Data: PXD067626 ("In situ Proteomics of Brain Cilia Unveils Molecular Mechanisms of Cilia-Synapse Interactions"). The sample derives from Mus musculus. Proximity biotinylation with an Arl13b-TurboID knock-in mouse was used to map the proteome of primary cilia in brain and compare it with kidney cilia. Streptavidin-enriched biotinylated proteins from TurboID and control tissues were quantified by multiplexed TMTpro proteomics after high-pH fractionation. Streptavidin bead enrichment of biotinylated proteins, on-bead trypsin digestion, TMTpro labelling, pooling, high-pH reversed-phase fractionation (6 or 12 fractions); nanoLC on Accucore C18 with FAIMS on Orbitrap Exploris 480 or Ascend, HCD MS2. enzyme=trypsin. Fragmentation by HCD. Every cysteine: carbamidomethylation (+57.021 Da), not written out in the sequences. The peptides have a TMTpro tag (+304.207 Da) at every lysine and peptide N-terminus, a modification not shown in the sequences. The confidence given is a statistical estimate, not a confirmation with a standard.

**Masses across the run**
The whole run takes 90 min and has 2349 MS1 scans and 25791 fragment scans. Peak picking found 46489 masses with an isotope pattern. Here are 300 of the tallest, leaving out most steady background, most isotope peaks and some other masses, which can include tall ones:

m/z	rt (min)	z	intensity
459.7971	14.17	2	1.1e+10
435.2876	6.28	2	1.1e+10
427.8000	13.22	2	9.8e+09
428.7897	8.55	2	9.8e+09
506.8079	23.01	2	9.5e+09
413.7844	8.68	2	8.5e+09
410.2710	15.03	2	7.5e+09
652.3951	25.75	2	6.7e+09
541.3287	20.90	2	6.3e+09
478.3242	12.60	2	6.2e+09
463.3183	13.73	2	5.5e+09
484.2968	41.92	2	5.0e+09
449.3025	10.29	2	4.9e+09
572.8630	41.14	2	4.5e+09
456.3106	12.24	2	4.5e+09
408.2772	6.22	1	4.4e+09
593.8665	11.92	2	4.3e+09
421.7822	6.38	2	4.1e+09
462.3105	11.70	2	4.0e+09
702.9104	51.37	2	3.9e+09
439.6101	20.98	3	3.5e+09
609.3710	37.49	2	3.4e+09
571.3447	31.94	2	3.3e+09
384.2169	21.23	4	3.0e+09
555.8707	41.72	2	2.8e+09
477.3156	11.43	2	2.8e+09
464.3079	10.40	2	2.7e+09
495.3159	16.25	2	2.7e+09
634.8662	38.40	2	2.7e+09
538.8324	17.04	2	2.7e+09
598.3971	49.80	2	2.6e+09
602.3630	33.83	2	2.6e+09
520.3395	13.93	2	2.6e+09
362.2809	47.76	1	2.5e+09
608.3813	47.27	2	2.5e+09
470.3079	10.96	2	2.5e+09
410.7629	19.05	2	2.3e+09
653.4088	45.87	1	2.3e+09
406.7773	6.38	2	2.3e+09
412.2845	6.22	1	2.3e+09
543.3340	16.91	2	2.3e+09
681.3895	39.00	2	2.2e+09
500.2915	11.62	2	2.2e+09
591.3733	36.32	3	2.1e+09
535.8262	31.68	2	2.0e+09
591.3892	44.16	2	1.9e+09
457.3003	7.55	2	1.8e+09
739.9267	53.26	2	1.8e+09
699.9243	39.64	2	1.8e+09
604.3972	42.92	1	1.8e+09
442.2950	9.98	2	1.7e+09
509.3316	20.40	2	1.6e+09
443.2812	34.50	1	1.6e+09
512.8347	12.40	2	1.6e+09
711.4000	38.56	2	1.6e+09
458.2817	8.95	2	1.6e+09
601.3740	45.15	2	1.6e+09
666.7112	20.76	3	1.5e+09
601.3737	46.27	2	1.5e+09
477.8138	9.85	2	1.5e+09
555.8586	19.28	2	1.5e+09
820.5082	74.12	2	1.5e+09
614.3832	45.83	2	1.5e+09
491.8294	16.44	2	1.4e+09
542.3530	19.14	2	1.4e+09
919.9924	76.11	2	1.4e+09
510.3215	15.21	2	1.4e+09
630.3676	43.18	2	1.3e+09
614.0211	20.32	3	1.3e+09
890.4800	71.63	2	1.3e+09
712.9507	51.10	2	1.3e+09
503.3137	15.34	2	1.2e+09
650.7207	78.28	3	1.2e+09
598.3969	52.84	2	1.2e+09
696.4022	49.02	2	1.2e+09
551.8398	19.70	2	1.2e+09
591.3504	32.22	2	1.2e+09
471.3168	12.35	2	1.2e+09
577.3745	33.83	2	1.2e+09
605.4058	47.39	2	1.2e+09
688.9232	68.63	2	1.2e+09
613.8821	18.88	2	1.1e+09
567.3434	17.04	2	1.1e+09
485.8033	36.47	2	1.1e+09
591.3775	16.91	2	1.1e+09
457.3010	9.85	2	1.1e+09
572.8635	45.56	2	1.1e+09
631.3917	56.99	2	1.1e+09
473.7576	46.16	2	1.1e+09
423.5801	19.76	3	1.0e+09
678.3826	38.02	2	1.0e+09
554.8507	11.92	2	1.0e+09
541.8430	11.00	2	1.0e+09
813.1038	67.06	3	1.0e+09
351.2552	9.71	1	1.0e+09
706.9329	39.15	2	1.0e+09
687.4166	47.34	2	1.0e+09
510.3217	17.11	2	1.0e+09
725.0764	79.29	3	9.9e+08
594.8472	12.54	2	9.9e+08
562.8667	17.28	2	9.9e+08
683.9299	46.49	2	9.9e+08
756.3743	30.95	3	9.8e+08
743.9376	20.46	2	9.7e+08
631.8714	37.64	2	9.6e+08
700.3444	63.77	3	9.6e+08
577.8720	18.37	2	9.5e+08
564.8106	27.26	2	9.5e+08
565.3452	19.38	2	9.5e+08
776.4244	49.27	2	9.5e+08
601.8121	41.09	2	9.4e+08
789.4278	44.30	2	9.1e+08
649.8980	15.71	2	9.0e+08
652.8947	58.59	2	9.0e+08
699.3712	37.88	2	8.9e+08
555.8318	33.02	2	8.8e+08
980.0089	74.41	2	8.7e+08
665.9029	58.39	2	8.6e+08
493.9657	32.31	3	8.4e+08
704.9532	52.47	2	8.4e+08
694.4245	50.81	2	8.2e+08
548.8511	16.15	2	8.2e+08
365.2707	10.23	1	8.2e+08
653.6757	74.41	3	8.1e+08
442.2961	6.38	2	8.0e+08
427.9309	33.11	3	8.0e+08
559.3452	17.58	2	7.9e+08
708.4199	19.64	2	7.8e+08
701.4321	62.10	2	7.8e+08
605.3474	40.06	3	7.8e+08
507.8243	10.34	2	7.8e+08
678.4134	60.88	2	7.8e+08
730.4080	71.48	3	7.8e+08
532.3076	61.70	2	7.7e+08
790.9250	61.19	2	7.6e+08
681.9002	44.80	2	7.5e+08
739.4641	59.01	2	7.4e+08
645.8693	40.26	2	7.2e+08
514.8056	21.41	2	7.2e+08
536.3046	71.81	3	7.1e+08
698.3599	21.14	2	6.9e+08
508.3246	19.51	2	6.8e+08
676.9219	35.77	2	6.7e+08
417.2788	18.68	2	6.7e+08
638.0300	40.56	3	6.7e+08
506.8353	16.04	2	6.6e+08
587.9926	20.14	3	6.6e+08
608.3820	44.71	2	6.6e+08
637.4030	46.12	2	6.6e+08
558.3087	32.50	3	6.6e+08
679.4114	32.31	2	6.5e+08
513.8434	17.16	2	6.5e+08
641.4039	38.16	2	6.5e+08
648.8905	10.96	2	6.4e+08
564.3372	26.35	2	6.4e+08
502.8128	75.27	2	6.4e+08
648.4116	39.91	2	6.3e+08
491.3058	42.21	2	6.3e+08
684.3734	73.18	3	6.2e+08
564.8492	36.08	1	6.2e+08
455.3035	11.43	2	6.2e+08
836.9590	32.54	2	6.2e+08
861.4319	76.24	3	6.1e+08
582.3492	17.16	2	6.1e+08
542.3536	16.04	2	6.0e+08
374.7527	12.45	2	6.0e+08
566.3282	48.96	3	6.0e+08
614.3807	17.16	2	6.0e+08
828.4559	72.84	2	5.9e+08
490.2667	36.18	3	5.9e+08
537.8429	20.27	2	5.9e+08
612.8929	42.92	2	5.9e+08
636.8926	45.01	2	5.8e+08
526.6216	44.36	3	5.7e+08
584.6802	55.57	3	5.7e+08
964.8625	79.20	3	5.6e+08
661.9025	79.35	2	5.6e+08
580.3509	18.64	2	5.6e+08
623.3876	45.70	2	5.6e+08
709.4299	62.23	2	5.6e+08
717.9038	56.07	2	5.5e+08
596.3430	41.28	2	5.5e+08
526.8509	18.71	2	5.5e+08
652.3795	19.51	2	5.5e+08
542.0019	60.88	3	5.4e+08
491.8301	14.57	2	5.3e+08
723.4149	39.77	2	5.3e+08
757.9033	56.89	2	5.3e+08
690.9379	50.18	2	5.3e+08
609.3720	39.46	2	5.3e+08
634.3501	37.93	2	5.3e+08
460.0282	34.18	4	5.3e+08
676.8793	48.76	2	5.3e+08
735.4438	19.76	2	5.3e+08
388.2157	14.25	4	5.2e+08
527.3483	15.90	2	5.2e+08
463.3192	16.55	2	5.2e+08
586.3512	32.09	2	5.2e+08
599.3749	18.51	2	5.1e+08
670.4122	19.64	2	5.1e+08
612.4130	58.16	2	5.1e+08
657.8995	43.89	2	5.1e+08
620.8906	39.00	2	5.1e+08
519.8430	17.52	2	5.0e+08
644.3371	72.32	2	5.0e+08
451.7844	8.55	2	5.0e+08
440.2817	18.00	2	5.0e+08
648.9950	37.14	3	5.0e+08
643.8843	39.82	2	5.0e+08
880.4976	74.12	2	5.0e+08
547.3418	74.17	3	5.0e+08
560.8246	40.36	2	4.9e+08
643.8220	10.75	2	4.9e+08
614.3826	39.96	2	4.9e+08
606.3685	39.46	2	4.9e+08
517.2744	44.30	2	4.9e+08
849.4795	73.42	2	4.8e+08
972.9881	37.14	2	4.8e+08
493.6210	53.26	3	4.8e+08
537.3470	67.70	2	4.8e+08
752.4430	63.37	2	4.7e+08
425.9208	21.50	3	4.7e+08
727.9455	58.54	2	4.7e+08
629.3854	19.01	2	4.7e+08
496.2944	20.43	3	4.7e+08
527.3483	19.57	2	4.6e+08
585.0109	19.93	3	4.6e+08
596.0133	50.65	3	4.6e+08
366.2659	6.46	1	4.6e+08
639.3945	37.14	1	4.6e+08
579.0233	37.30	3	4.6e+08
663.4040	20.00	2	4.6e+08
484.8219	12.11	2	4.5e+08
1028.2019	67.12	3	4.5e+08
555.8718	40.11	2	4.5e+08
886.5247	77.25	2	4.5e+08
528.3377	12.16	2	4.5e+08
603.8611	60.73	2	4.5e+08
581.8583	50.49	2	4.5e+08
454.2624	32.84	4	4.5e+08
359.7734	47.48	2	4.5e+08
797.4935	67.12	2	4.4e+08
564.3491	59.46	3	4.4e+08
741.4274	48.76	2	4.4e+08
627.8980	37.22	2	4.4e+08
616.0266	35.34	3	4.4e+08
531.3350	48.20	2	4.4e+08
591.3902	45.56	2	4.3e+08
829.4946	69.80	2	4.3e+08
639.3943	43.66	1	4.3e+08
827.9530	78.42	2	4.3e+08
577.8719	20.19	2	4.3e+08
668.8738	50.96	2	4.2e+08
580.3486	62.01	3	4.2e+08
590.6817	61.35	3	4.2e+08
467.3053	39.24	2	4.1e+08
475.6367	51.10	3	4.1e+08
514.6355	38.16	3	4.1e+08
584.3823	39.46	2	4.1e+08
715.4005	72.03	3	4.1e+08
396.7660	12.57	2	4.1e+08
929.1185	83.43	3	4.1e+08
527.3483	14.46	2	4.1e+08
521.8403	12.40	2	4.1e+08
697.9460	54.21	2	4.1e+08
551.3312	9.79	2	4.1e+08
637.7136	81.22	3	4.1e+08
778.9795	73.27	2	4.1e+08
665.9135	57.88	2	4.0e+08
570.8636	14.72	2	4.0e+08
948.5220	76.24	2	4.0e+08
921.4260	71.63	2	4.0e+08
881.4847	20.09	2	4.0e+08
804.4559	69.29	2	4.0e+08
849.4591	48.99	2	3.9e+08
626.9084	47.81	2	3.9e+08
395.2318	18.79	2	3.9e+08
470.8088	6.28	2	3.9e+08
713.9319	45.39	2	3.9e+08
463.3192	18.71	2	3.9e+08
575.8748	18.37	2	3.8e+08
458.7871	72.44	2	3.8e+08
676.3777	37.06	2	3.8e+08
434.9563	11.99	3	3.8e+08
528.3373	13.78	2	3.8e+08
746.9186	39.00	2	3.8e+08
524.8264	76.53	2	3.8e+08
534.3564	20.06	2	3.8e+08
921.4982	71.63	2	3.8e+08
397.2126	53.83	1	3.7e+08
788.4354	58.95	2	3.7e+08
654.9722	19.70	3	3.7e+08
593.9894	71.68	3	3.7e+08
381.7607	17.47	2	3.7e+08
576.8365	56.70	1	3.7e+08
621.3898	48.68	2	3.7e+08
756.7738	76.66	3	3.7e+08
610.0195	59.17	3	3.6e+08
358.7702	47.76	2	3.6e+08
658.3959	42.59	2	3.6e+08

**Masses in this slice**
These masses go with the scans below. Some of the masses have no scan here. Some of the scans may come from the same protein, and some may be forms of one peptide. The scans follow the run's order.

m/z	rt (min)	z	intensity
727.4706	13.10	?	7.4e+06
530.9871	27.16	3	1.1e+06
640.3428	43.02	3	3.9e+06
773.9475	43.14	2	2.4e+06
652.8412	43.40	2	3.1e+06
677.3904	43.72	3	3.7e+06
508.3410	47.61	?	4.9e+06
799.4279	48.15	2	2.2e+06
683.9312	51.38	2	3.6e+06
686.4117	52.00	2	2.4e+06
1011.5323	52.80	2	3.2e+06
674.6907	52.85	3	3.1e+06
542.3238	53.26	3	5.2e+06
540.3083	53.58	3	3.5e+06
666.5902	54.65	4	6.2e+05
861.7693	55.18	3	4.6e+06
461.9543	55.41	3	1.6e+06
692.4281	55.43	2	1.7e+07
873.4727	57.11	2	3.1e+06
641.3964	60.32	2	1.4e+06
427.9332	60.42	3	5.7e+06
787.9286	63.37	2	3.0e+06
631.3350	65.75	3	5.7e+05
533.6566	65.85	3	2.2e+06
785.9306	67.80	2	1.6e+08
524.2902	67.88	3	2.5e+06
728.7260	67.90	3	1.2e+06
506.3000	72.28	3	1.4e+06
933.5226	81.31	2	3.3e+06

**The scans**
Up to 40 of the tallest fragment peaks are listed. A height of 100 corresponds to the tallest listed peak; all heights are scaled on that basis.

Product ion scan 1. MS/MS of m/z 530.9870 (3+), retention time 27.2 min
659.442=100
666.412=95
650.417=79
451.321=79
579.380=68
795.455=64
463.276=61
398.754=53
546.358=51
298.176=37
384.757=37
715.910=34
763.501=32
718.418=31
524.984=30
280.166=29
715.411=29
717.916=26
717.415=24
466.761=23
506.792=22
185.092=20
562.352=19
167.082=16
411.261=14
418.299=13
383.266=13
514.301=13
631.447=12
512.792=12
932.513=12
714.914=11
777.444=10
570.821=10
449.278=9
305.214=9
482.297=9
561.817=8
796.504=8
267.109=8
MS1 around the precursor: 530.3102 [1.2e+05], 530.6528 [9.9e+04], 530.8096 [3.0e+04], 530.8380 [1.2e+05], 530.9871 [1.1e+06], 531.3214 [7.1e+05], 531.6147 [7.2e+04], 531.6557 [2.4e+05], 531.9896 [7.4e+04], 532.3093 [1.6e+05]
Peptide call: LQLHESQK (confident)
From: Src substrate cortactin (Cttn, Q60598)
Assigned peaks: [(267.11, "int HE"), (305.21, "tag ion"), (398.75, "b4 2+"), (418.30, "b1"), (451.32, "y1"), (463.28, "b5 2+"), (466.76, "y5 2+"), (506.79, "b6 2+"), (514.30, "y6-H2O 2+"), (524.98, "parent-H2O 3+"), (546.36, "b2"), (561.82, "b7-H2O 2+"), (562.35, "y2-NH3"), (570.82, "b7 2+"), (579.38, "y2"), (631.45, "a3"), (659.44, "b3"), (666.41, "y3"), (777.44, "y4-H2O"), (795.46, "y4"), (796.50, "b4"), (932.51, "y5")]

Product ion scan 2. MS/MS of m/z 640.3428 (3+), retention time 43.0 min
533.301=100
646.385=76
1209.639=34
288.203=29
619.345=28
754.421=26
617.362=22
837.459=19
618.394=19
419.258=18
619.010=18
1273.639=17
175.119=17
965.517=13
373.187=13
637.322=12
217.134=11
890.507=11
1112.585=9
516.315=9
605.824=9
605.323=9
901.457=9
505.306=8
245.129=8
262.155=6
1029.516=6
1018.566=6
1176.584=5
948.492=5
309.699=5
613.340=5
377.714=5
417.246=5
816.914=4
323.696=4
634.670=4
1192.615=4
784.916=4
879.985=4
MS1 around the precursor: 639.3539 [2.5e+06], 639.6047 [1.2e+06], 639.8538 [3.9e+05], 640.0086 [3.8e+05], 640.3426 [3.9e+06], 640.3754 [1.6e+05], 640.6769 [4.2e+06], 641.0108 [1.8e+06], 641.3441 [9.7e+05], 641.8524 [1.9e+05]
Peptide call: NNIPFQM(+15.99)HTVELR (confident)
From: Glutathione S-transferase theta-1 (Gstt1, Q64471)
Assigned peaks: [(175.12, "y1"), (217.13, "int PF-CO"), (245.13, "int PF"), (288.20, "y2"), (373.19, "int PFQ"), (377.71, "y6 2+"), (417.25, "y3"), (419.26, "b1"), (505.31, "a2"), (516.32, "y4"), (533.30, "b2"), (605.32, "y10-CH4SO 2+"), (605.82, "y10-CH4SO 2+ isotope"), (617.36, "y5"), (618.39, "a3"), (619.01, "parent-CH4SO 3+"), (619.35, "parent-CH4SO 3+ isotope"), (634.67, "parent-NH3 3+"), (637.32, "y10 2+"), (646.39, "b3"), (754.42, "y6"), (837.46, "y7-CH4SO"), (890.51, "b5"), (901.46, "y7"), (965.52, "y8-CH4SO"), (1018.57, "b6"), (1029.52, "y8"), (1112.59, "y9-CH4SO"), (1176.58, "y9"), (1209.64, "y10-CH4SO"), (1273.64, "y10")]

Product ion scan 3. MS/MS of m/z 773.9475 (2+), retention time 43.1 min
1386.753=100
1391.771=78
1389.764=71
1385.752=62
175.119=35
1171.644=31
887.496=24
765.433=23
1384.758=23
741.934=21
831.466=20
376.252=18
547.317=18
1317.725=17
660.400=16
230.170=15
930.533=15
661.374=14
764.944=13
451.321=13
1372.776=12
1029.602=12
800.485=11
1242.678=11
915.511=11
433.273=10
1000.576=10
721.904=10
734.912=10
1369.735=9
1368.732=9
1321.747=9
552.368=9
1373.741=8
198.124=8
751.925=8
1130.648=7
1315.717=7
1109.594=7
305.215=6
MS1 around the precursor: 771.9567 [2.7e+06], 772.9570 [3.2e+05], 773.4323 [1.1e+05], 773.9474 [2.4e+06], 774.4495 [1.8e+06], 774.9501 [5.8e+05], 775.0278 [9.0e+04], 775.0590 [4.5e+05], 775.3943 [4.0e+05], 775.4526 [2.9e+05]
Peptide call: AGNLGGGVVTIER (confident)
From: Large ribosomal subunit protein eL22 (Rpl22, P67984)
Assigned peaks: [(175.12, "y1"), (305.22, "tag ion"), (376.25, "b1"), (433.27, "b2"), (547.32, "b3"), (660.40, "b4"), (764.94, "parent-H2O 2+"), (765.43, "parent-NH3 2+"), (831.47, "b7"), (887.50, "y9"), (930.53, "b8"), (1000.58, "y10"), (1029.60, "b9"), (1130.65, "b10"), (1171.64, "y12"), (1372.78, "b12")]

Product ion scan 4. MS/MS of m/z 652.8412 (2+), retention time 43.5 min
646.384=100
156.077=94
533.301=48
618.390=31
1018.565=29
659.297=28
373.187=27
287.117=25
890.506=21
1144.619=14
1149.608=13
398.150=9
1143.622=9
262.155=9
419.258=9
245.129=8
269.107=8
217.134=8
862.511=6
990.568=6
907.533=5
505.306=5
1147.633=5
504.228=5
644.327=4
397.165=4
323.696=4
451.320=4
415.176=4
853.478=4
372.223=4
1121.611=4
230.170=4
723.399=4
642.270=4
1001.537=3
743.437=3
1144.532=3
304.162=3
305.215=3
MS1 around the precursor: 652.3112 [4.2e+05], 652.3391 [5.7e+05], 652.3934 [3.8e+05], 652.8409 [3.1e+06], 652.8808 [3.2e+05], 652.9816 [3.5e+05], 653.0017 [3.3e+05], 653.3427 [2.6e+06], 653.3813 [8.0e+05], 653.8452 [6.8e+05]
Against scan 2, the neutral mass is about 614.34 Da lighter. Recurring here: scan 2's b1, b2, b3, b5 and b6. Moved by the same mass: that scan's y7 to 287.12 (y2 here), y8 to 415.18 (y3 here), y10 to 659.30 (y5 here).
Peptide call: NNIPFQMH (confident)
From: Glutathione S-transferase theta-1 (Gstt1, Q64471)
Assigned peaks: [(156.08, "y1"), (217.13, "int PF-CO"), (245.13, "int PF"), (269.11, "y2-H2O"), (287.12, "y2"), (305.22, "tag ion"), (373.19, "int PFQ"), (397.17, "y3-H2O"), (398.15, "y3-NH3"), (415.18, "y3"), (419.26, "b1"), (504.23, "int PFQM"), (505.31, "a2"), (533.30, "b2"), (618.39, "a3"), (642.27, "y5-NH3"), (644.33, "parent-NH3 2+"), (646.38, "b3"), (659.30, "y5"), (743.44, "b4"), (862.51, "a5"), (890.51, "b5"), (990.57, "a6"), (1001.54, "b6-NH3"), (1018.57, "b6"), (1121.61, "a7"), (1149.61, "b7")]

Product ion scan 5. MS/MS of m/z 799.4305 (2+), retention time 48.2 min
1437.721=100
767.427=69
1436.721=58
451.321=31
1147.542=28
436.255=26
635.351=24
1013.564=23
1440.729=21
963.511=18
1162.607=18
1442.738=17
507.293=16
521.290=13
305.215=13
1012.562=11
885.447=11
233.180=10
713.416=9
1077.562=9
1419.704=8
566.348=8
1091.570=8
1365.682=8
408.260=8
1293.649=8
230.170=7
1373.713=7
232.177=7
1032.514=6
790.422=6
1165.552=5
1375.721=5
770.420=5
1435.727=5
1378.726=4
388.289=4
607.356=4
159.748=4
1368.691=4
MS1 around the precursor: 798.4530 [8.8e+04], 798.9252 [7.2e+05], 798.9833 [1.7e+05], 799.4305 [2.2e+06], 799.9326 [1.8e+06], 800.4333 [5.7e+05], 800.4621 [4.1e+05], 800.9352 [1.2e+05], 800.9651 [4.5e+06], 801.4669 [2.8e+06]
Peptide call: MAQYSFDK (confident)
From: HEAT repeat-containing protein 5B (Heatr5b, Q8C547)
Assigned peaks: [(305.22, "tag ion"), (408.26, "a1"), (436.26, "b1"), (451.32, "y1"), (507.29, "b2"), (566.35, "y2"), (607.36, "a3"), (635.35, "b3"), (713.42, "y3"), (790.42, "parent-H2O 2+"), (885.45, "b5"), (963.51, "y5"), (1032.51, "b6"), (1091.57, "y6"), (1147.54, "b7"), (1162.61, "y7")]

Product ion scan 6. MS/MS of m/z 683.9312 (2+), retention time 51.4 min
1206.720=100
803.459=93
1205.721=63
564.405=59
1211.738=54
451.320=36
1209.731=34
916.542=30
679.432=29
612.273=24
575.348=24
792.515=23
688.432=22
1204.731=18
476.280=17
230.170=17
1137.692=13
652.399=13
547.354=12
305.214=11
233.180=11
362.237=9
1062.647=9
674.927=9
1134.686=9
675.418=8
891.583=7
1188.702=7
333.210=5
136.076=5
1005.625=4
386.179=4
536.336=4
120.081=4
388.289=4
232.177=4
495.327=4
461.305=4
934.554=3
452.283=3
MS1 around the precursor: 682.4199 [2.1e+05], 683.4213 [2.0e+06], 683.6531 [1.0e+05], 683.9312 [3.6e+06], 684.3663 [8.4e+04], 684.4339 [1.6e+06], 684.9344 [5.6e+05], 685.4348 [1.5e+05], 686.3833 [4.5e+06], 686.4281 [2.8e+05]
Peptide call: GNVLDIK (confident)
From: Coronin-2B (Coro2b, Q8BH44) (or a close relative)
Assigned peaks: [(305.21, "tag ion"), (362.24, "b1"), (451.32, "y1"), (476.28, "b2"), (547.35, "a3"), (564.41, "y2"), (575.35, "b3"), (674.93, "parent-H2O 2+"), (675.42, "parent-NH3 2+"), (679.43, "y3"), (688.43, "b4"), (792.52, "y4"), (803.46, "b5"), (891.58, "y5"), (916.54, "b6"), (1005.63, "y6")]

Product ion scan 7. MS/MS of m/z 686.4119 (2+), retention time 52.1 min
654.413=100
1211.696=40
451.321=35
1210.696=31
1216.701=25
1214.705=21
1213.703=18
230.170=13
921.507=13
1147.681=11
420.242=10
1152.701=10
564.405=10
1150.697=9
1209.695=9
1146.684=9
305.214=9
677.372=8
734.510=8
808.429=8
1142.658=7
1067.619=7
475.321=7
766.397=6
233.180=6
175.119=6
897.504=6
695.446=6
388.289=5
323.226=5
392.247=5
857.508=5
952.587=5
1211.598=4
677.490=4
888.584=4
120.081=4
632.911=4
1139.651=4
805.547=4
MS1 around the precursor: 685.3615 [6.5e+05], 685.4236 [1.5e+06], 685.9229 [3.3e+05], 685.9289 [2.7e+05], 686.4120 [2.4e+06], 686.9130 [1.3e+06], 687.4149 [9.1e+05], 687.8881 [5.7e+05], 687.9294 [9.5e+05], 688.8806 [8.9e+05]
Peptide call: DM(+15.99)AGLLK (fairly confident); else GISDMIK (doubtful)
Different peptides fit this precursor.
Assigned peaks, assuming the first: [(305.21, "tag ion"), (392.25, "a1"), (420.24, "b1"), (451.32, "y1"), (564.41, "y2"), (654.41, "parent-CH4SO 2+"), (677.49, "y3"), (734.51, "y4"), (805.55, "y5"), (808.43, "b5"), (857.51, "b6-CH4SO"), (888.58, "y6-CH4SO"), (921.51, "b6"), (952.59, "y6")]

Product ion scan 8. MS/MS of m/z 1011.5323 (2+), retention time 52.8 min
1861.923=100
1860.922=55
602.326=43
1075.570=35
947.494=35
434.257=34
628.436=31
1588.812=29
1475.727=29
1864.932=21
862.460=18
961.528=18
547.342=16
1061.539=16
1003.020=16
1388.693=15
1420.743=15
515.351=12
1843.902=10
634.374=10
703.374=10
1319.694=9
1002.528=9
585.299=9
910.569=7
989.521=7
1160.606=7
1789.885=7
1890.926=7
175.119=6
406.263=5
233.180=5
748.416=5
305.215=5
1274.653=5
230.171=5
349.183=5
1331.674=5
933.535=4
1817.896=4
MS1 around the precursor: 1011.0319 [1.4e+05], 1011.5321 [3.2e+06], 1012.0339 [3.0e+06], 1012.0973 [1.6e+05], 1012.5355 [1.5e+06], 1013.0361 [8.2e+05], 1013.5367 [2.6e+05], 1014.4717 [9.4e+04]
Peptide call: EISGGNVNPFTPGVSSR (confident)
From: HEAT repeat-containing protein 5B (Heatr5b, Q8C547)
Assigned peaks: [(175.12, "y1"), (305.22, "tag ion"), (349.18, "y3"), (406.26, "a1"), (434.26, "b1"), (547.34, "b2"), (585.30, "y6-NH3"), (602.33, "y6"), (634.37, "b3"), (703.37, "y7"), (748.42, "b5"), (862.46, "b6"), (933.54, "a7"), (947.49, "y9"), (961.53, "b7"), (1002.53, "parent-H2O 2+"), (1003.02, "parent-NH3 2+"), (1061.54, "y10"), (1075.57, "b8"), (1160.61, "y11"), (1274.65, "y12"), (1319.69, "b10"), (1331.67, "y13"), (1388.69, "y14"), (1420.74, "b11"), (1475.73, "y15"), (1588.81, "y16")]

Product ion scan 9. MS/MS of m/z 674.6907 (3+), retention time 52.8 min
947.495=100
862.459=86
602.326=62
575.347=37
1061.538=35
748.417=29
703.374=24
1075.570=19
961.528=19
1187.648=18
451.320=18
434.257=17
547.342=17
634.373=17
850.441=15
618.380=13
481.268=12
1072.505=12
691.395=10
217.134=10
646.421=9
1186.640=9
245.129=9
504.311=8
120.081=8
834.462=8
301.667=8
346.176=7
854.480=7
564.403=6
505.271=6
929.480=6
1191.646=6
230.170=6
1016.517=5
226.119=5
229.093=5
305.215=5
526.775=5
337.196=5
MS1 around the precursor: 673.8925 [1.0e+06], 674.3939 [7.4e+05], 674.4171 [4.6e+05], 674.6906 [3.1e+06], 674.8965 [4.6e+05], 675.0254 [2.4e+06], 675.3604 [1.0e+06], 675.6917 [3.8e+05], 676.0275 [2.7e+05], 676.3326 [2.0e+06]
Same neutral mass as scan 8, at another charge and at about the same time. Shared peaks include that scan's b5, b6, b7, b8, y6, y7, y9 and y10.
Peptide call: EISGGNVNPFTPGVSSR (confident)
From: HEAT repeat-containing protein 5B (Heatr5b, Q8C547)
Assigned peaks: [(120.08, "imm(F)"), (217.13, "int PF-CO"), (229.09, "int GGN"), (245.13, "int PF"), (301.67, "y6 2+"), (305.22, "tag ion"), (346.18, "int PFT"), (434.26, "b1"), (505.27, "y5"), (547.34, "b2"), (602.33, "y6"), (634.37, "b3"), (691.40, "b4"), (703.37, "y7"), (748.42, "b5"), (834.46, "a6"), (850.44, "y8"), (862.46, "b6"), (929.48, "y9-H2O"), (947.50, "y9"), (961.53, "b7"), (1061.54, "y10"), (1075.57, "b8")]

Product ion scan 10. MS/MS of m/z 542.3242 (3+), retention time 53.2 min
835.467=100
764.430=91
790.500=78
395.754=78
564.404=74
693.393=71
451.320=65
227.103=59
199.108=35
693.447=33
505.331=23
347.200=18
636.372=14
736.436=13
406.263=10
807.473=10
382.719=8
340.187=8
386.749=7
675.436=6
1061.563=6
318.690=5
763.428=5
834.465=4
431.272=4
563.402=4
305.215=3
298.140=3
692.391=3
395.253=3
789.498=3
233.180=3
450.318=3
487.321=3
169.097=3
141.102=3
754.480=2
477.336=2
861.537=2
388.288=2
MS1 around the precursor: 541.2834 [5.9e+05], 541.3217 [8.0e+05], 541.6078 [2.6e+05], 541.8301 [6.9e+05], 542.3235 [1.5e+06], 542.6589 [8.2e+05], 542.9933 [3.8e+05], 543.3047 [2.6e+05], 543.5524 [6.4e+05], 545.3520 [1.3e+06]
Peptide call: TVMGAAPELK (confident)
From: HEAT repeat-containing protein 5B (Heatr5b, Q8C547)
Assigned peaks: [(141.10, "int AP-CO"), (169.10, "int AP"), (199.11, "int PE-CO"), (227.10, "int PE"), (298.14, "int APE"), (305.22, "tag ion"), (340.19, "int PEL"), (386.75, "y4-H2O 2+"), (395.75, "y4 2+"), (406.26, "b1"), (431.27, "y5 2+"), (451.32, "y1"), (477.34, "a2"), (487.32, "b2-H2O"), (505.33, "b2"), (564.40, "y2"), (636.37, "b3"), (675.44, "y3-H2O"), (693.39, "b4"), (693.45, "y3"), (736.44, "a5"), (764.43, "b5"), (790.50, "y4"), (807.47, "a6"), (835.47, "b6"), (861.54, "y5"), (1061.56, "b8")]

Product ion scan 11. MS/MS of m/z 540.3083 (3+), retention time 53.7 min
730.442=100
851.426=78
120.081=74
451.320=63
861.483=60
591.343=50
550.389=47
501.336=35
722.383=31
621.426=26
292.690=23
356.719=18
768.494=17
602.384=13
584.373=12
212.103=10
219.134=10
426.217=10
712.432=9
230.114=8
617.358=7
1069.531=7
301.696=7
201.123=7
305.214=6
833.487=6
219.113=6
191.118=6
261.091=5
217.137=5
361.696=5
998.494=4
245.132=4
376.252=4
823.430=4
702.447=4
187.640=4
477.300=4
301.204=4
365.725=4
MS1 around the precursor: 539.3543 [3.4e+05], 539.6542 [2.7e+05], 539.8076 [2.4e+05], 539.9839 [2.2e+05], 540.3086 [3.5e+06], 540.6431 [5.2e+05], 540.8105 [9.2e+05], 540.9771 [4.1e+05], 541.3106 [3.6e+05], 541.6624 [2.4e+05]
Peptide call: ATNMEFAVK (confident)
From: Ribosomal protein S6 kinase alpha-3 (Rps6ka3, P18654)
Assigned peaks: [(120.08, "imm(F)"), (191.12, "int FA-CO"), (219.11, "int FA"), (261.09, "int ME"), (305.21, "tag ion"), (376.25, "b1"), (451.32, "y1"), (477.30, "b2"), (550.39, "y2"), (591.34, "b3"), (621.43, "y3"), (722.38, "b4"), (768.49, "y4"), (823.43, "a5"), (851.43, "b5"), (998.49, "b6"), (1069.53, "b7")]

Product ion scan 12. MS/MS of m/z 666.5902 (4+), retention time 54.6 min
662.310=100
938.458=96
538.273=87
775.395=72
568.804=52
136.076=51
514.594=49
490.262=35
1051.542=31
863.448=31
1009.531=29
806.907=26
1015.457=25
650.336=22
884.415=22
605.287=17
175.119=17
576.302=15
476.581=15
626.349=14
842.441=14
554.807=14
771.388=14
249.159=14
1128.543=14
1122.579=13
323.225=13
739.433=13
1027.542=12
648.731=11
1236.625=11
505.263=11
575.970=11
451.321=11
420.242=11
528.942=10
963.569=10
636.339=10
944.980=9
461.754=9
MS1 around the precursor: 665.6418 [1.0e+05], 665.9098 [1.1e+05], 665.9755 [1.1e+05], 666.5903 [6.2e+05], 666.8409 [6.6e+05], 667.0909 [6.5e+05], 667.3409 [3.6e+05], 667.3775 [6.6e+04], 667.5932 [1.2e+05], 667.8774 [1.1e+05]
Peptide call: unknown

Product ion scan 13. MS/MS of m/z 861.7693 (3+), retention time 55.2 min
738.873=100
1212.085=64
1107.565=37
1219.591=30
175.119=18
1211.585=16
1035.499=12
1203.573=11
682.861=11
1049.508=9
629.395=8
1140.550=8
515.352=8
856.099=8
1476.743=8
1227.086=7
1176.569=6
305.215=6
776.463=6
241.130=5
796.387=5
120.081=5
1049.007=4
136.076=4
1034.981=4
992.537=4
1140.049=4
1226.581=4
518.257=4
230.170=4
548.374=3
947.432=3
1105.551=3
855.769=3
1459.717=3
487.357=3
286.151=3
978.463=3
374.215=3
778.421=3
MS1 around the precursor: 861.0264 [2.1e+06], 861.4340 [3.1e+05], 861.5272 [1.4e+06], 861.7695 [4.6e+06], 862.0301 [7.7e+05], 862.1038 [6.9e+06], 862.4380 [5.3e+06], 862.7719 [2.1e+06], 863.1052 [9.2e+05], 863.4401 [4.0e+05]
Peptide call: PINFSEDTRPSPCYQLAQR (confident)
From: Large ribosomal subunit protein mL38 (Mrpl38, Q8K2M0)
Assigned peaks: [(120.08, "imm(F)"), (136.08, "imm(Y)"), (175.12, "y1"), (286.15, "y2-NH3"), (305.22, "tag ion"), (374.22, "y3"), (487.36, "a2"), (515.35, "b2"), (518.26, "y8 2+"), (629.40, "b3"), (682.86, "b9 2+"), (738.87, "y12 2+"), (776.46, "b4"), (778.42, "y6"), (796.39, "y13 2+"), (855.77, "parent-H2O 3+"), (856.10, "parent-NH3 3+"), (992.54, "b6"), (1034.98, "y17 2+"), (1035.50, "y8"), (1049.01, "b15 2+"), (1049.51, "b15 2+ isotope"), (1105.55, "b16 2+"), (1107.57, "b7"), (1219.59, "y10"), (1459.72, "y12-NH3"), (1476.74, "y12")]

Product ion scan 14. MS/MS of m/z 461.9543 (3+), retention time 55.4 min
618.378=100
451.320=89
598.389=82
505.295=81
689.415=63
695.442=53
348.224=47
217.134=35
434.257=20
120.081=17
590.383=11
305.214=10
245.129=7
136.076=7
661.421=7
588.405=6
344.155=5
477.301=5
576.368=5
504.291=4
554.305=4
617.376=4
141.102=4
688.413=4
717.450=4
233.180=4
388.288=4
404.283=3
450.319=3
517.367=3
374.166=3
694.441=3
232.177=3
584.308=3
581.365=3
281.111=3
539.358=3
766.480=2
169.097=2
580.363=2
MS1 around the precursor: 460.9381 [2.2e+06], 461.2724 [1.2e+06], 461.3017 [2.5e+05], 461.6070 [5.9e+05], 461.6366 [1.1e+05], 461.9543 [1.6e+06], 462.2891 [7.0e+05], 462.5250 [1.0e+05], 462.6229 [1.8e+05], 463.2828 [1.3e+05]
Peptide call: EALAPFK (confident)
From: Protein MON2 homolog (Mon2, Q80TL7)
Assigned peaks: [(120.08, "imm(F)"), (141.10, "int AP-CO"), (169.10, "int AP"), (217.13, "int PF-CO"), (245.13, "int PF"), (305.21, "tag ion"), (348.22, "y3 2+"), (434.26, "b1"), (451.32, "y1"), (477.30, "a2"), (505.30, "b2"), (581.37, "y2-NH3"), (590.38, "a3"), (598.39, "y2"), (618.38, "b3"), (661.42, "a4"), (689.42, "b4"), (695.44, "y3"), (766.48, "y4")]

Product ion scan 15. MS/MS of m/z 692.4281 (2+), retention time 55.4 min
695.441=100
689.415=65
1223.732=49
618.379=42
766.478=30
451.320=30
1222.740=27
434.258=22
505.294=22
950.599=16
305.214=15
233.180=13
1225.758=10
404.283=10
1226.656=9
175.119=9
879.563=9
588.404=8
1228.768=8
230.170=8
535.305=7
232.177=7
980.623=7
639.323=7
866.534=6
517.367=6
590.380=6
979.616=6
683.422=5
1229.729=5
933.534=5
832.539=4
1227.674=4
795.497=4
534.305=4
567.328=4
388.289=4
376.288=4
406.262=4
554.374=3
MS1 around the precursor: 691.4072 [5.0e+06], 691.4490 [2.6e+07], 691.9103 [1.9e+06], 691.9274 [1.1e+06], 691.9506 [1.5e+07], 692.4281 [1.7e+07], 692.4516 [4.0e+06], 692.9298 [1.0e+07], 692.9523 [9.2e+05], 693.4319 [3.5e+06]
Same neutral mass as scan 14, at another charge and at about the same time. The peaks in common include that scan's b1, b2, b3, b4, y1, y3 and y4.
Peptide call: EALAPFK (confident)
From: Protein MON2 homolog (Mon2, Q80TL7)
Assigned peaks: [(305.21, "tag ion"), (406.26, "a1"), (434.26, "b1"), (451.32, "y1"), (505.29, "b2"), (590.38, "a3"), (618.38, "b3"), (683.42, "parent-H2O 2+"), (689.42, "b4"), (695.44, "y3"), (766.48, "y4"), (879.56, "y5"), (933.53, "b6"), (950.60, "y6")]

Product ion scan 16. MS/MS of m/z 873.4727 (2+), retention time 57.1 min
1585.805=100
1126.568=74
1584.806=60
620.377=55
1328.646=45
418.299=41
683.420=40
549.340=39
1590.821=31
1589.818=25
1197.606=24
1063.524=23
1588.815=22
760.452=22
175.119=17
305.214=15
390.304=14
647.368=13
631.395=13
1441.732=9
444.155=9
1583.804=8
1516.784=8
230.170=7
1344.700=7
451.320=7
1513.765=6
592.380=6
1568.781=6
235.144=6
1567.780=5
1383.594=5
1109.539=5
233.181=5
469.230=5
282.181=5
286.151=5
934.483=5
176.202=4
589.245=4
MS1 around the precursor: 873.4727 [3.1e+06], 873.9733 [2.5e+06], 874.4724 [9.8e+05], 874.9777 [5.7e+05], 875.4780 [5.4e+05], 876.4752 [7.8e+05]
Peptide call: LMAPGCEPLAVQR (confident)
From: L-fucose kinase (Fcsk, Q7TMC8)
Assigned peaks: [(175.12, "y1"), (282.18, "int PLA"), (286.15, "y2-NH3"), (305.21, "tag ion"), (390.30, "a1"), (418.30, "b1"), (444.16, "int PGCE"), (549.34, "b2"), (592.38, "a3"), (620.38, "b3"), (683.42, "y6"), (934.48, "b6"), (1063.52, "b7"), (1109.54, "y10-NH3"), (1126.57, "y10"), (1197.61, "y11"), (1328.65, "y12"), (1344.70, "b10")]

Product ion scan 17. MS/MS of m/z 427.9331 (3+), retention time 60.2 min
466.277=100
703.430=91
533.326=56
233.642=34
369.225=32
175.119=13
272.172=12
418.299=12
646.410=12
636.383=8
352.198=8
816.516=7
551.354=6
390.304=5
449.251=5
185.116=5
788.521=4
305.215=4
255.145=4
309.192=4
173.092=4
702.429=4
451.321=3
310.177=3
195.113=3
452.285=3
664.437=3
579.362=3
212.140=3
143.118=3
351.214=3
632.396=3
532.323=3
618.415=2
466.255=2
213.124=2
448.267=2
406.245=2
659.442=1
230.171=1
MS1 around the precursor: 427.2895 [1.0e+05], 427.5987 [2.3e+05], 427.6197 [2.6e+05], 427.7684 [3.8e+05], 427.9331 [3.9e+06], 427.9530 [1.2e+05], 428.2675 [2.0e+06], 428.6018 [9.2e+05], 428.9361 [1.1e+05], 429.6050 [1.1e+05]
Peptide call: IDIGLPPPR (confident)
From: Large ribosomal subunit protein mL38 (Mrpl38, Q8K2M0)
Assigned peaks: [(175.12, "y1"), (185.12, "y3 2+"), (195.11, "int PP"), (233.64, "y4 2+"), (255.15, "y2-NH3"), (272.17, "y2"), (305.22, "tag ion"), (351.21, "y3-H2O"), (352.20, "y3-NH3"), (369.23, "y3"), (390.30, "a1"), (418.30, "b1"), (448.27, "y4-H2O"), (449.25, "y4-NH3"), (466.28, "y4"), (533.33, "b2"), (579.36, "y5"), (618.42, "a3"), (636.38, "y6"), (646.41, "b3"), (703.43, "b4"), (788.52, "a5"), (816.52, "b5")]

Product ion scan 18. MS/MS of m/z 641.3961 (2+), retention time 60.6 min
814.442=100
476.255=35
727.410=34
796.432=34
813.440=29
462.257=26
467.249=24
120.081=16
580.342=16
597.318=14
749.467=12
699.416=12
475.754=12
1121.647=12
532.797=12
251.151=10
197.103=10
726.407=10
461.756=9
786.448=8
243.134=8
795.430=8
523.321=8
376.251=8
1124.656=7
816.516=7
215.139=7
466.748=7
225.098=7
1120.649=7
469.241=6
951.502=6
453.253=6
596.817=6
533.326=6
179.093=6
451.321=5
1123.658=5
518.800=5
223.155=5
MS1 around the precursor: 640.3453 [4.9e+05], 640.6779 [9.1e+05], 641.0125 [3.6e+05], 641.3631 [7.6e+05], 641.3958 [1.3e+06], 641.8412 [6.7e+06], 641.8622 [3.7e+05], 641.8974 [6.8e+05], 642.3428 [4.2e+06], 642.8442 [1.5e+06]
Peptide call: IDIGLPPPR (fairly confident)
From: Large ribosomal subunit protein mL38 (Mrpl38, Q8K2M0)
Assigned peaks: [(533.33, "b2"), (749.47, "y7"), (816.52, "b5")]

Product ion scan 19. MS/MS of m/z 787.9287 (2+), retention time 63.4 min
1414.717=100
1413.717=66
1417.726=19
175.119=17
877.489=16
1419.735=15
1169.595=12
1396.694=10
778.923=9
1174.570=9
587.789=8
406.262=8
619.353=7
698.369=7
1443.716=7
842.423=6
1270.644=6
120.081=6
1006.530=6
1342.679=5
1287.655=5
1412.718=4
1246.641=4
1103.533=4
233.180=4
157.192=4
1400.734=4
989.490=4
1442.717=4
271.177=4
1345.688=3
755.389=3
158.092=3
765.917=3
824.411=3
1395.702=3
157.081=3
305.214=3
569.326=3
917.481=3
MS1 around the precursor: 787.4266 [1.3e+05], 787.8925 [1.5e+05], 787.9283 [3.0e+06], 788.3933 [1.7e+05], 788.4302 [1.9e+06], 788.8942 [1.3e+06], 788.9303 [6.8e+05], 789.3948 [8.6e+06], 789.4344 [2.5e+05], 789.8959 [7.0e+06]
Peptide call: TYEGSFNALLR (confident)
From: HEAT repeat-containing protein 5B (Heatr5b, Q8C547)
Assigned peaks: [(120.08, "imm(F)"), (158.09, "y1-NH3"), (175.12, "y1"), (271.18, "y2-NH3"), (305.21, "tag ion"), (406.26, "b1"), (569.33, "b2"), (698.37, "b3"), (755.39, "b4"), (778.92, "parent-H2O 2+"), (824.41, "b5-H2O"), (842.42, "b5"), (877.49, "y8"), (989.49, "b6"), (1006.53, "y9"), (1103.53, "b7"), (1169.60, "y10"), (1174.57, "b8"), (1287.66, "b9"), (1400.73, "b10")]

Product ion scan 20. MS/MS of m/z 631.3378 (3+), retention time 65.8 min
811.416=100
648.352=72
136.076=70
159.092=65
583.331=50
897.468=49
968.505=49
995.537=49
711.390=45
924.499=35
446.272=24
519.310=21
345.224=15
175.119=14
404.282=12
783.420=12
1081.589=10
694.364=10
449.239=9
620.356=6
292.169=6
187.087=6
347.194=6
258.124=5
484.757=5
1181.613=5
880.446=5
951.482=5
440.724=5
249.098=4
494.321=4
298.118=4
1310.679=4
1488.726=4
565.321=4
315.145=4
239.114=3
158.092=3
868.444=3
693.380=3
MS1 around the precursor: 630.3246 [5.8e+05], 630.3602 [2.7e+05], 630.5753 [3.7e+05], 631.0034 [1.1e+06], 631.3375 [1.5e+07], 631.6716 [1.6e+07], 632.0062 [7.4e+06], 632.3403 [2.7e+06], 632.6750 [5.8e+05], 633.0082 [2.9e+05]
Peptide call: VDEYLAWQHTGLR (confident)
From: Glutathione S-transferase theta-1 (Gstt1, Q64471)
Assigned peaks: [(136.08, "imm(Y)"), (158.09, "y1-NH3"), (159.09, "imm(W)"), (175.12, "y1"), (239.11, "int HT"), (258.12, "int AW"), (292.17, "y5 2+"), (315.15, "int WQ"), (345.22, "y3"), (347.19, "y6-H2O 2+"), (404.28, "b1"), (440.72, "y7-NH3 2+"), (446.27, "y4"), (449.24, "y7 2+"), (484.76, "y8 2+"), (519.31, "b2"), (565.32, "y5-H2O"), (583.33, "y5"), (620.36, "a3"), (648.35, "b3"), (693.38, "y6-H2O"), (694.36, "y6-NH3"), (711.39, "y6"), (783.42, "a4"), (811.42, "b4"), (880.45, "y7-NH3"), (897.47, "y7"), (924.50, "b5"), (951.48, "y8-NH3"), (968.51, "y8"), (995.54, "b6"), (1081.59, "y9"), (1181.61, "b7"), (1488.73, "y12")]

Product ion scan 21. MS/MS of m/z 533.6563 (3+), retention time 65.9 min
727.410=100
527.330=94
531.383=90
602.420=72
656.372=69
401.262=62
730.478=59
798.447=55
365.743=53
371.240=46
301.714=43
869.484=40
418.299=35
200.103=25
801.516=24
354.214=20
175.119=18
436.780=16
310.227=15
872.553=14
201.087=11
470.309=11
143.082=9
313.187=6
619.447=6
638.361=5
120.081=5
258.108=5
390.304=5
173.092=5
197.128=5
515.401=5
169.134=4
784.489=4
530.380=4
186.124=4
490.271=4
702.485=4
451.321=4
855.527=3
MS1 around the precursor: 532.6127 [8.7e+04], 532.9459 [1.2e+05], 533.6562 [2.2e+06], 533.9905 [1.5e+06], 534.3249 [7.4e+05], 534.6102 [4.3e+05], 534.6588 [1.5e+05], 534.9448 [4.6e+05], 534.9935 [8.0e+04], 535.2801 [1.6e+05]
Peptide call: ILAQAAAEGVPVR (confident)
From: Protein YIF1B (Yif1b, Q9CX30)
Assigned peaks: [(143.08, "int AA"), (169.13, "int VP-CO"), (173.09, "int AE-CO"), (175.12, "y1"), (186.12, "y3 2+"), (197.13, "int VP"), (200.10, "int AQ"), (201.09, "int AE"), (258.11, "int AEG"), (313.19, "int LAQ"), (354.21, "y3-NH3"), (371.24, "y3"), (390.30, "a1"), (418.30, "b1"), (470.31, "y4"), (490.27, "y10-H2O 2+"), (527.33, "y5"), (531.38, "b2"), (602.42, "b3"), (638.36, "y6-H2O"), (656.37, "y6"), (702.49, "a4"), (727.41, "y7"), (730.48, "b4"), (784.49, "b5-NH3"), (798.45, "y8"), (801.52, "b5"), (855.53, "b6-NH3"), (869.48, "y9"), (872.55, "b6")]

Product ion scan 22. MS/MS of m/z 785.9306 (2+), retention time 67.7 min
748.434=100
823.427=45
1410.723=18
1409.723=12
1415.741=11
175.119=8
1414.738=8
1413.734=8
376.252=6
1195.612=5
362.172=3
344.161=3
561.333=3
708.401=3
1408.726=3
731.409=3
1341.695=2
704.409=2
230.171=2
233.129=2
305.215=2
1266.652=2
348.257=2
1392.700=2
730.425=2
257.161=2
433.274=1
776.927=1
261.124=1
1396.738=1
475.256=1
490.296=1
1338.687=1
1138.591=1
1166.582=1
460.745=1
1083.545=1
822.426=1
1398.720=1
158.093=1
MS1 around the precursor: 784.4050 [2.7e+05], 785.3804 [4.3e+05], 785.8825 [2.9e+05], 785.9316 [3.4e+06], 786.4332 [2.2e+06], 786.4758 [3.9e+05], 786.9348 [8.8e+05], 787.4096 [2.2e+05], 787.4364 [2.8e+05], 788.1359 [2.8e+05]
Peptide call: AGGAFDPYTLVR (confident)
From: Synaptogyrin-1 (Syngr1, O55100)
Assigned peaks: [(158.09, "y1-NH3"), (175.12, "y1"), (233.13, "int PY-CO"), (257.16, "y2-NH3"), (261.12, "int PY"), (305.22, "tag ion"), (344.16, "int PYT-H2O"), (348.26, "a1"), (362.17, "int PYT"), (376.25, "b1"), (433.27, "b2"), (475.26, "int PYTL"), (490.30, "b3"), (561.33, "b4"), (708.40, "b5"), (730.43, "y6-H2O"), (731.41, "y6-NH3"), (748.43, "y6"), (776.93, "parent-H2O 2+"), (823.43, "b6"), (1083.55, "b8"), (1138.59, "y10"), (1166.58, "b9-H2O"), (1195.61, "y11"), (1396.74, "b11")]

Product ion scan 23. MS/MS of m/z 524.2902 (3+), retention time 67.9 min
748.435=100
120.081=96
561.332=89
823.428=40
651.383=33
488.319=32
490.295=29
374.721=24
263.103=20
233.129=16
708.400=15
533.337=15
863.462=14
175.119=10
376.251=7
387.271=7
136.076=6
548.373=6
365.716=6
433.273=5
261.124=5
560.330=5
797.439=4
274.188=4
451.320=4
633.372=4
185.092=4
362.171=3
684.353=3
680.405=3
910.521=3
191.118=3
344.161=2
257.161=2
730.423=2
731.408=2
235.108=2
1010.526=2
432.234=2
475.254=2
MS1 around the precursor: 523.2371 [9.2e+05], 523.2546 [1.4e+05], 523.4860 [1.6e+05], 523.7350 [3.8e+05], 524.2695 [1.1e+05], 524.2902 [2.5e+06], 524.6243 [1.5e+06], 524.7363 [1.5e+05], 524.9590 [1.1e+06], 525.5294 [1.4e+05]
The same neutral mass as scan 22, in a different charge state and at about the same time. Shared peaks include that scan's b1, b2, b3, b4, b5, b6, y1 and y6.
Peptide call: AGGAFDPYTLVR (confident)
From: Synaptogyrin-1 (Syngr1, O55100)
Assigned peaks: [(120.08, "imm(F)"), (136.08, "imm(Y)"), (175.12, "y1"), (233.13, "int PY-CO"), (235.11, "int FD-CO"), (257.16, "y2-NH3"), (261.12, "int PY"), (263.10, "int FD"), (274.19, "y2"), (344.16, "int PYT-H2O"), (362.17, "int PYT"), (365.72, "y6-H2O 2+"), (374.72, "y6 2+"), (376.25, "b1"), (387.27, "y3"), (432.23, "y7 2+"), (433.27, "b2"), (475.25, "int PYTL"), (488.32, "y4"), (490.30, "b3"), (533.34, "a4"), (561.33, "b4"), (633.37, "y5-H2O"), (651.38, "y5"), (680.41, "a5"), (708.40, "b5"), (730.42, "y6-H2O"), (731.41, "y6-NH3"), (748.44, "y6"), (823.43, "b6"), (863.46, "y7"), (1010.53, "y8")]

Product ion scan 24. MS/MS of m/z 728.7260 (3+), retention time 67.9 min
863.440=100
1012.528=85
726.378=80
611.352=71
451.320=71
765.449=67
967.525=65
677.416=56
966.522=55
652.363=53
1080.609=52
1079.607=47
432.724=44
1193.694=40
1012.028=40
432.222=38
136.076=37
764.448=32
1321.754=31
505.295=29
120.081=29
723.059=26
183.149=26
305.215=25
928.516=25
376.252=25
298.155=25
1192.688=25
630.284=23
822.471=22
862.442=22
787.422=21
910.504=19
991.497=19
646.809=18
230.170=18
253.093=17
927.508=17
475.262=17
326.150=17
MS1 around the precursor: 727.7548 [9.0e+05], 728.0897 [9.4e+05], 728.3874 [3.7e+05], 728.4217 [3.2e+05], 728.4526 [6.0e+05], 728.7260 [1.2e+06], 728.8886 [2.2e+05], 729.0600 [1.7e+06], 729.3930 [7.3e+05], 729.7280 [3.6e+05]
Peptide call: AEFLGSGLLQ(+0.98)HDCK (tentative); else AEFLGSGLLQHDCK via the M+1 peak (doubtful)
A deamidated peptide is hard to tell from a heavier isotope of the unmodified one.
From: Long-chain-fatty-acid--CoA ligase 6 (Acsl6, Q91WC3)
Assigned peaks, assuming the first: [(120.08, "imm(F)"), (253.09, "int HD"), (305.22, "tag ion"), (376.25, "b1"), (432.22, "y4 2+"), (451.32, "y1"), (505.30, "b2"), (611.35, "y2"), (652.36, "b3"), (726.38, "y3"), (765.45, "b4"), (822.47, "b5"), (863.44, "y4"), (966.52, "b7"), (967.53, "b7 isotope"), (1079.61, "b8"), (1080.61, "b8 isotope"), (1192.69, "b9")]

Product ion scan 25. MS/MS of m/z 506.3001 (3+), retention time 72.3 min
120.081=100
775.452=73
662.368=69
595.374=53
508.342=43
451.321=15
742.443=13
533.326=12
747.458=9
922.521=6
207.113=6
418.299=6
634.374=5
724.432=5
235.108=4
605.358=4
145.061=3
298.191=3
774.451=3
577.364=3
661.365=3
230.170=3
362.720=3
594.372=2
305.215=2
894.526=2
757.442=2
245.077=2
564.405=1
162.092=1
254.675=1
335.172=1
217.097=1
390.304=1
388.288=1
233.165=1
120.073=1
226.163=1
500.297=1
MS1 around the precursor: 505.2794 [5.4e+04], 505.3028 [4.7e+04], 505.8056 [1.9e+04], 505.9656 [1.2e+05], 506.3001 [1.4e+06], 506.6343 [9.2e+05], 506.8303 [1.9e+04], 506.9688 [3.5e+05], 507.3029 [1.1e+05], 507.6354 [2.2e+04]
Peptide call: IDELFSGK (confident)
From: CD81 antigen (Cd81, P35762)
Assigned peaks: [(120.08, "imm(F)"), (145.06, "int SG"), (207.11, "int FS-CO"), (217.10, "int FS-H2O"), (226.16, "y1 2+"), (235.11, "int FS"), (245.08, "int DE"), (254.68, "y2 2+"), (298.19, "y3 2+"), (305.22, "tag ion"), (362.72, "y4-H2O 2+"), (390.30, "a1"), (418.30, "b1"), (451.32, "y1"), (500.30, "parent-H2O 3+"), (508.34, "y2"), (533.33, "b2"), (577.36, "y3-H2O"), (595.37, "y3"), (634.37, "a3"), (662.37, "b3"), (724.43, "y4-H2O"), (742.44, "y4"), (747.46, "a4"), (757.44, "b4-H2O"), (775.45, "b4"), (894.53, "a5"), (922.52, "b5")]

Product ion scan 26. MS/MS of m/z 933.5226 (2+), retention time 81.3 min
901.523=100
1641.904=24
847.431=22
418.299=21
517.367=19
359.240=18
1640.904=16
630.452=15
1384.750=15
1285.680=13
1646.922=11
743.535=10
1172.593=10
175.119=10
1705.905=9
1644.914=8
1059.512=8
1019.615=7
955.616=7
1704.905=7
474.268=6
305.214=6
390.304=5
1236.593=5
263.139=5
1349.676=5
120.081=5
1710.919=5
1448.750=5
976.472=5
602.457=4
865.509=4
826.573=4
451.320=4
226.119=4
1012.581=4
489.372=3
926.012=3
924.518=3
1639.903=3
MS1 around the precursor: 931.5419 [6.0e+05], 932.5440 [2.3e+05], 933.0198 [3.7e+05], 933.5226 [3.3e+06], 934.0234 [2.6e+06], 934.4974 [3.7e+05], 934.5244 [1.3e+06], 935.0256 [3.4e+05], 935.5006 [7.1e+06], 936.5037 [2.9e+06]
Peptide call: LVILM(+15.99)EPFEDALR (confident)
From: Long-chain-fatty-acid--CoA ligase 6 (Acsl6, Q91WC3)
Assigned peaks: [(120.08, "imm(F)"), (175.12, "y1"), (305.21, "tag ion"), (359.24, "y3"), (390.30, "a1"), (418.30, "b1"), (474.27, "y4"), (489.37, "a2"), (517.37, "b2"), (602.46, "a3"), (630.45, "b3"), (743.54, "b4"), (826.57, "b5-CH4SO"), (847.43, "y7"), (901.52, "parent-CH4SO 2+"), (924.52, "parent-H2O 2+"), (955.62, "b6-CH4SO"), (976.47, "y8"), (1019.62, "b6"), (1059.51, "y9-CH4SO"), (1172.59, "y10-CH4SO"), (1236.59, "y10"), (1285.68, "y11-CH4SO"), (1349.68, "y11"), (1384.75, "y12-CH4SO"), (1448.75, "y12")]

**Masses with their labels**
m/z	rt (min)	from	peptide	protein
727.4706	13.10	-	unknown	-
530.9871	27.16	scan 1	LQLHESQK	Cttn
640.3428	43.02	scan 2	NNIPFQM(+15.99)HTVELR	Gstt1
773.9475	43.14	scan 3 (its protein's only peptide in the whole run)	AGNLGGGVVTIER	Rpl22 (rests on one peptide)
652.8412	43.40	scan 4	NNIPFQMH	Gstt1
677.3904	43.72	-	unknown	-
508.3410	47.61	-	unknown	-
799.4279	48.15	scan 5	MAQYSFDK	Heatr5b
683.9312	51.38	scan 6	GNVLDIK	Coro2b (or a close relative)
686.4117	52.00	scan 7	DM(+15.99)AGLLK	-
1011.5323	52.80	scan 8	EISGGNVNPFTPGVSSR	Heatr5b
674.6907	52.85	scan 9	EISGGNVNPFTPGVSSR	Heatr5b
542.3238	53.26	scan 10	TVMGAAPELK	Heatr5b
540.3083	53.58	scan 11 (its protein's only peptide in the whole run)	ATNMEFAVK	Rps6ka3 (rests on one peptide)
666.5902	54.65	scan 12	unknown	-
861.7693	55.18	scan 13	PINFSEDTRPSPCYQLAQR	Mrpl38
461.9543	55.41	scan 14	EALAPFK	Mon2
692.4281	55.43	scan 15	EALAPFK	Mon2
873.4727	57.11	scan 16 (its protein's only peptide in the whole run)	LMAPGCEPLAVQR	Fcsk (rests on one peptide)
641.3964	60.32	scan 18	IDIGLPPPR	Mrpl38
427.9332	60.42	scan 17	IDIGLPPPR	Mrpl38
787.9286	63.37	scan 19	TYEGSFNALLR	Heatr5b
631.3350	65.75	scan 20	VDEYLAWQHTGLR	Gstt1
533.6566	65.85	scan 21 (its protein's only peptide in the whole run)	ILAQAAAEGVPVR	Yif1b (rests on one peptide)
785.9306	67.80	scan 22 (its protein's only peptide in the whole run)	AGGAFDPYTLVR	Syngr1 (rests on one peptide)
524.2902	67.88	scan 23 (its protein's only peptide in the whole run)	AGGAFDPYTLVR	Syngr1 (rests on one peptide)
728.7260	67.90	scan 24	AEFLGSGLLQ(+0.98)HDCK (uncertain)	Acsl6
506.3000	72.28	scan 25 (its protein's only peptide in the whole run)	IDELFSGK	Cd81 (rests on one peptide)
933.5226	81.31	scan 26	LVILM(+15.99)EPFEDALR	Acsl6

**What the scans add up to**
- Scans 2, 4 and 20: 3 peptides of Glutathione S-transferase theta-1 (Gstt1, Q64471). These scans cover residues 24-36 and 95-107 of its 240 residues.
- Scans 5, 8, 9, 10 and 19: 4 peptides of HEAT repeat-containing protein 5B (Heatr5b, Q8C547). These scans cover residues 684-694, 892-899, 1116-1132 and 2022-2031 of its 2070 residues.
- Scans 13, 17 and 18: 2 peptides of Large ribosomal subunit protein mL38 (Mrpl38, Q8K2M0). These scans cover residues 88-96 and 278-296 of its 380 residues.
- Scans 24 and 26: 2 peptides of Long-chain-fatty-acid--CoA ligase 6 (Acsl6, Q91WC3). These scans cover residues 130-143 and 223-235 of its 697 residues.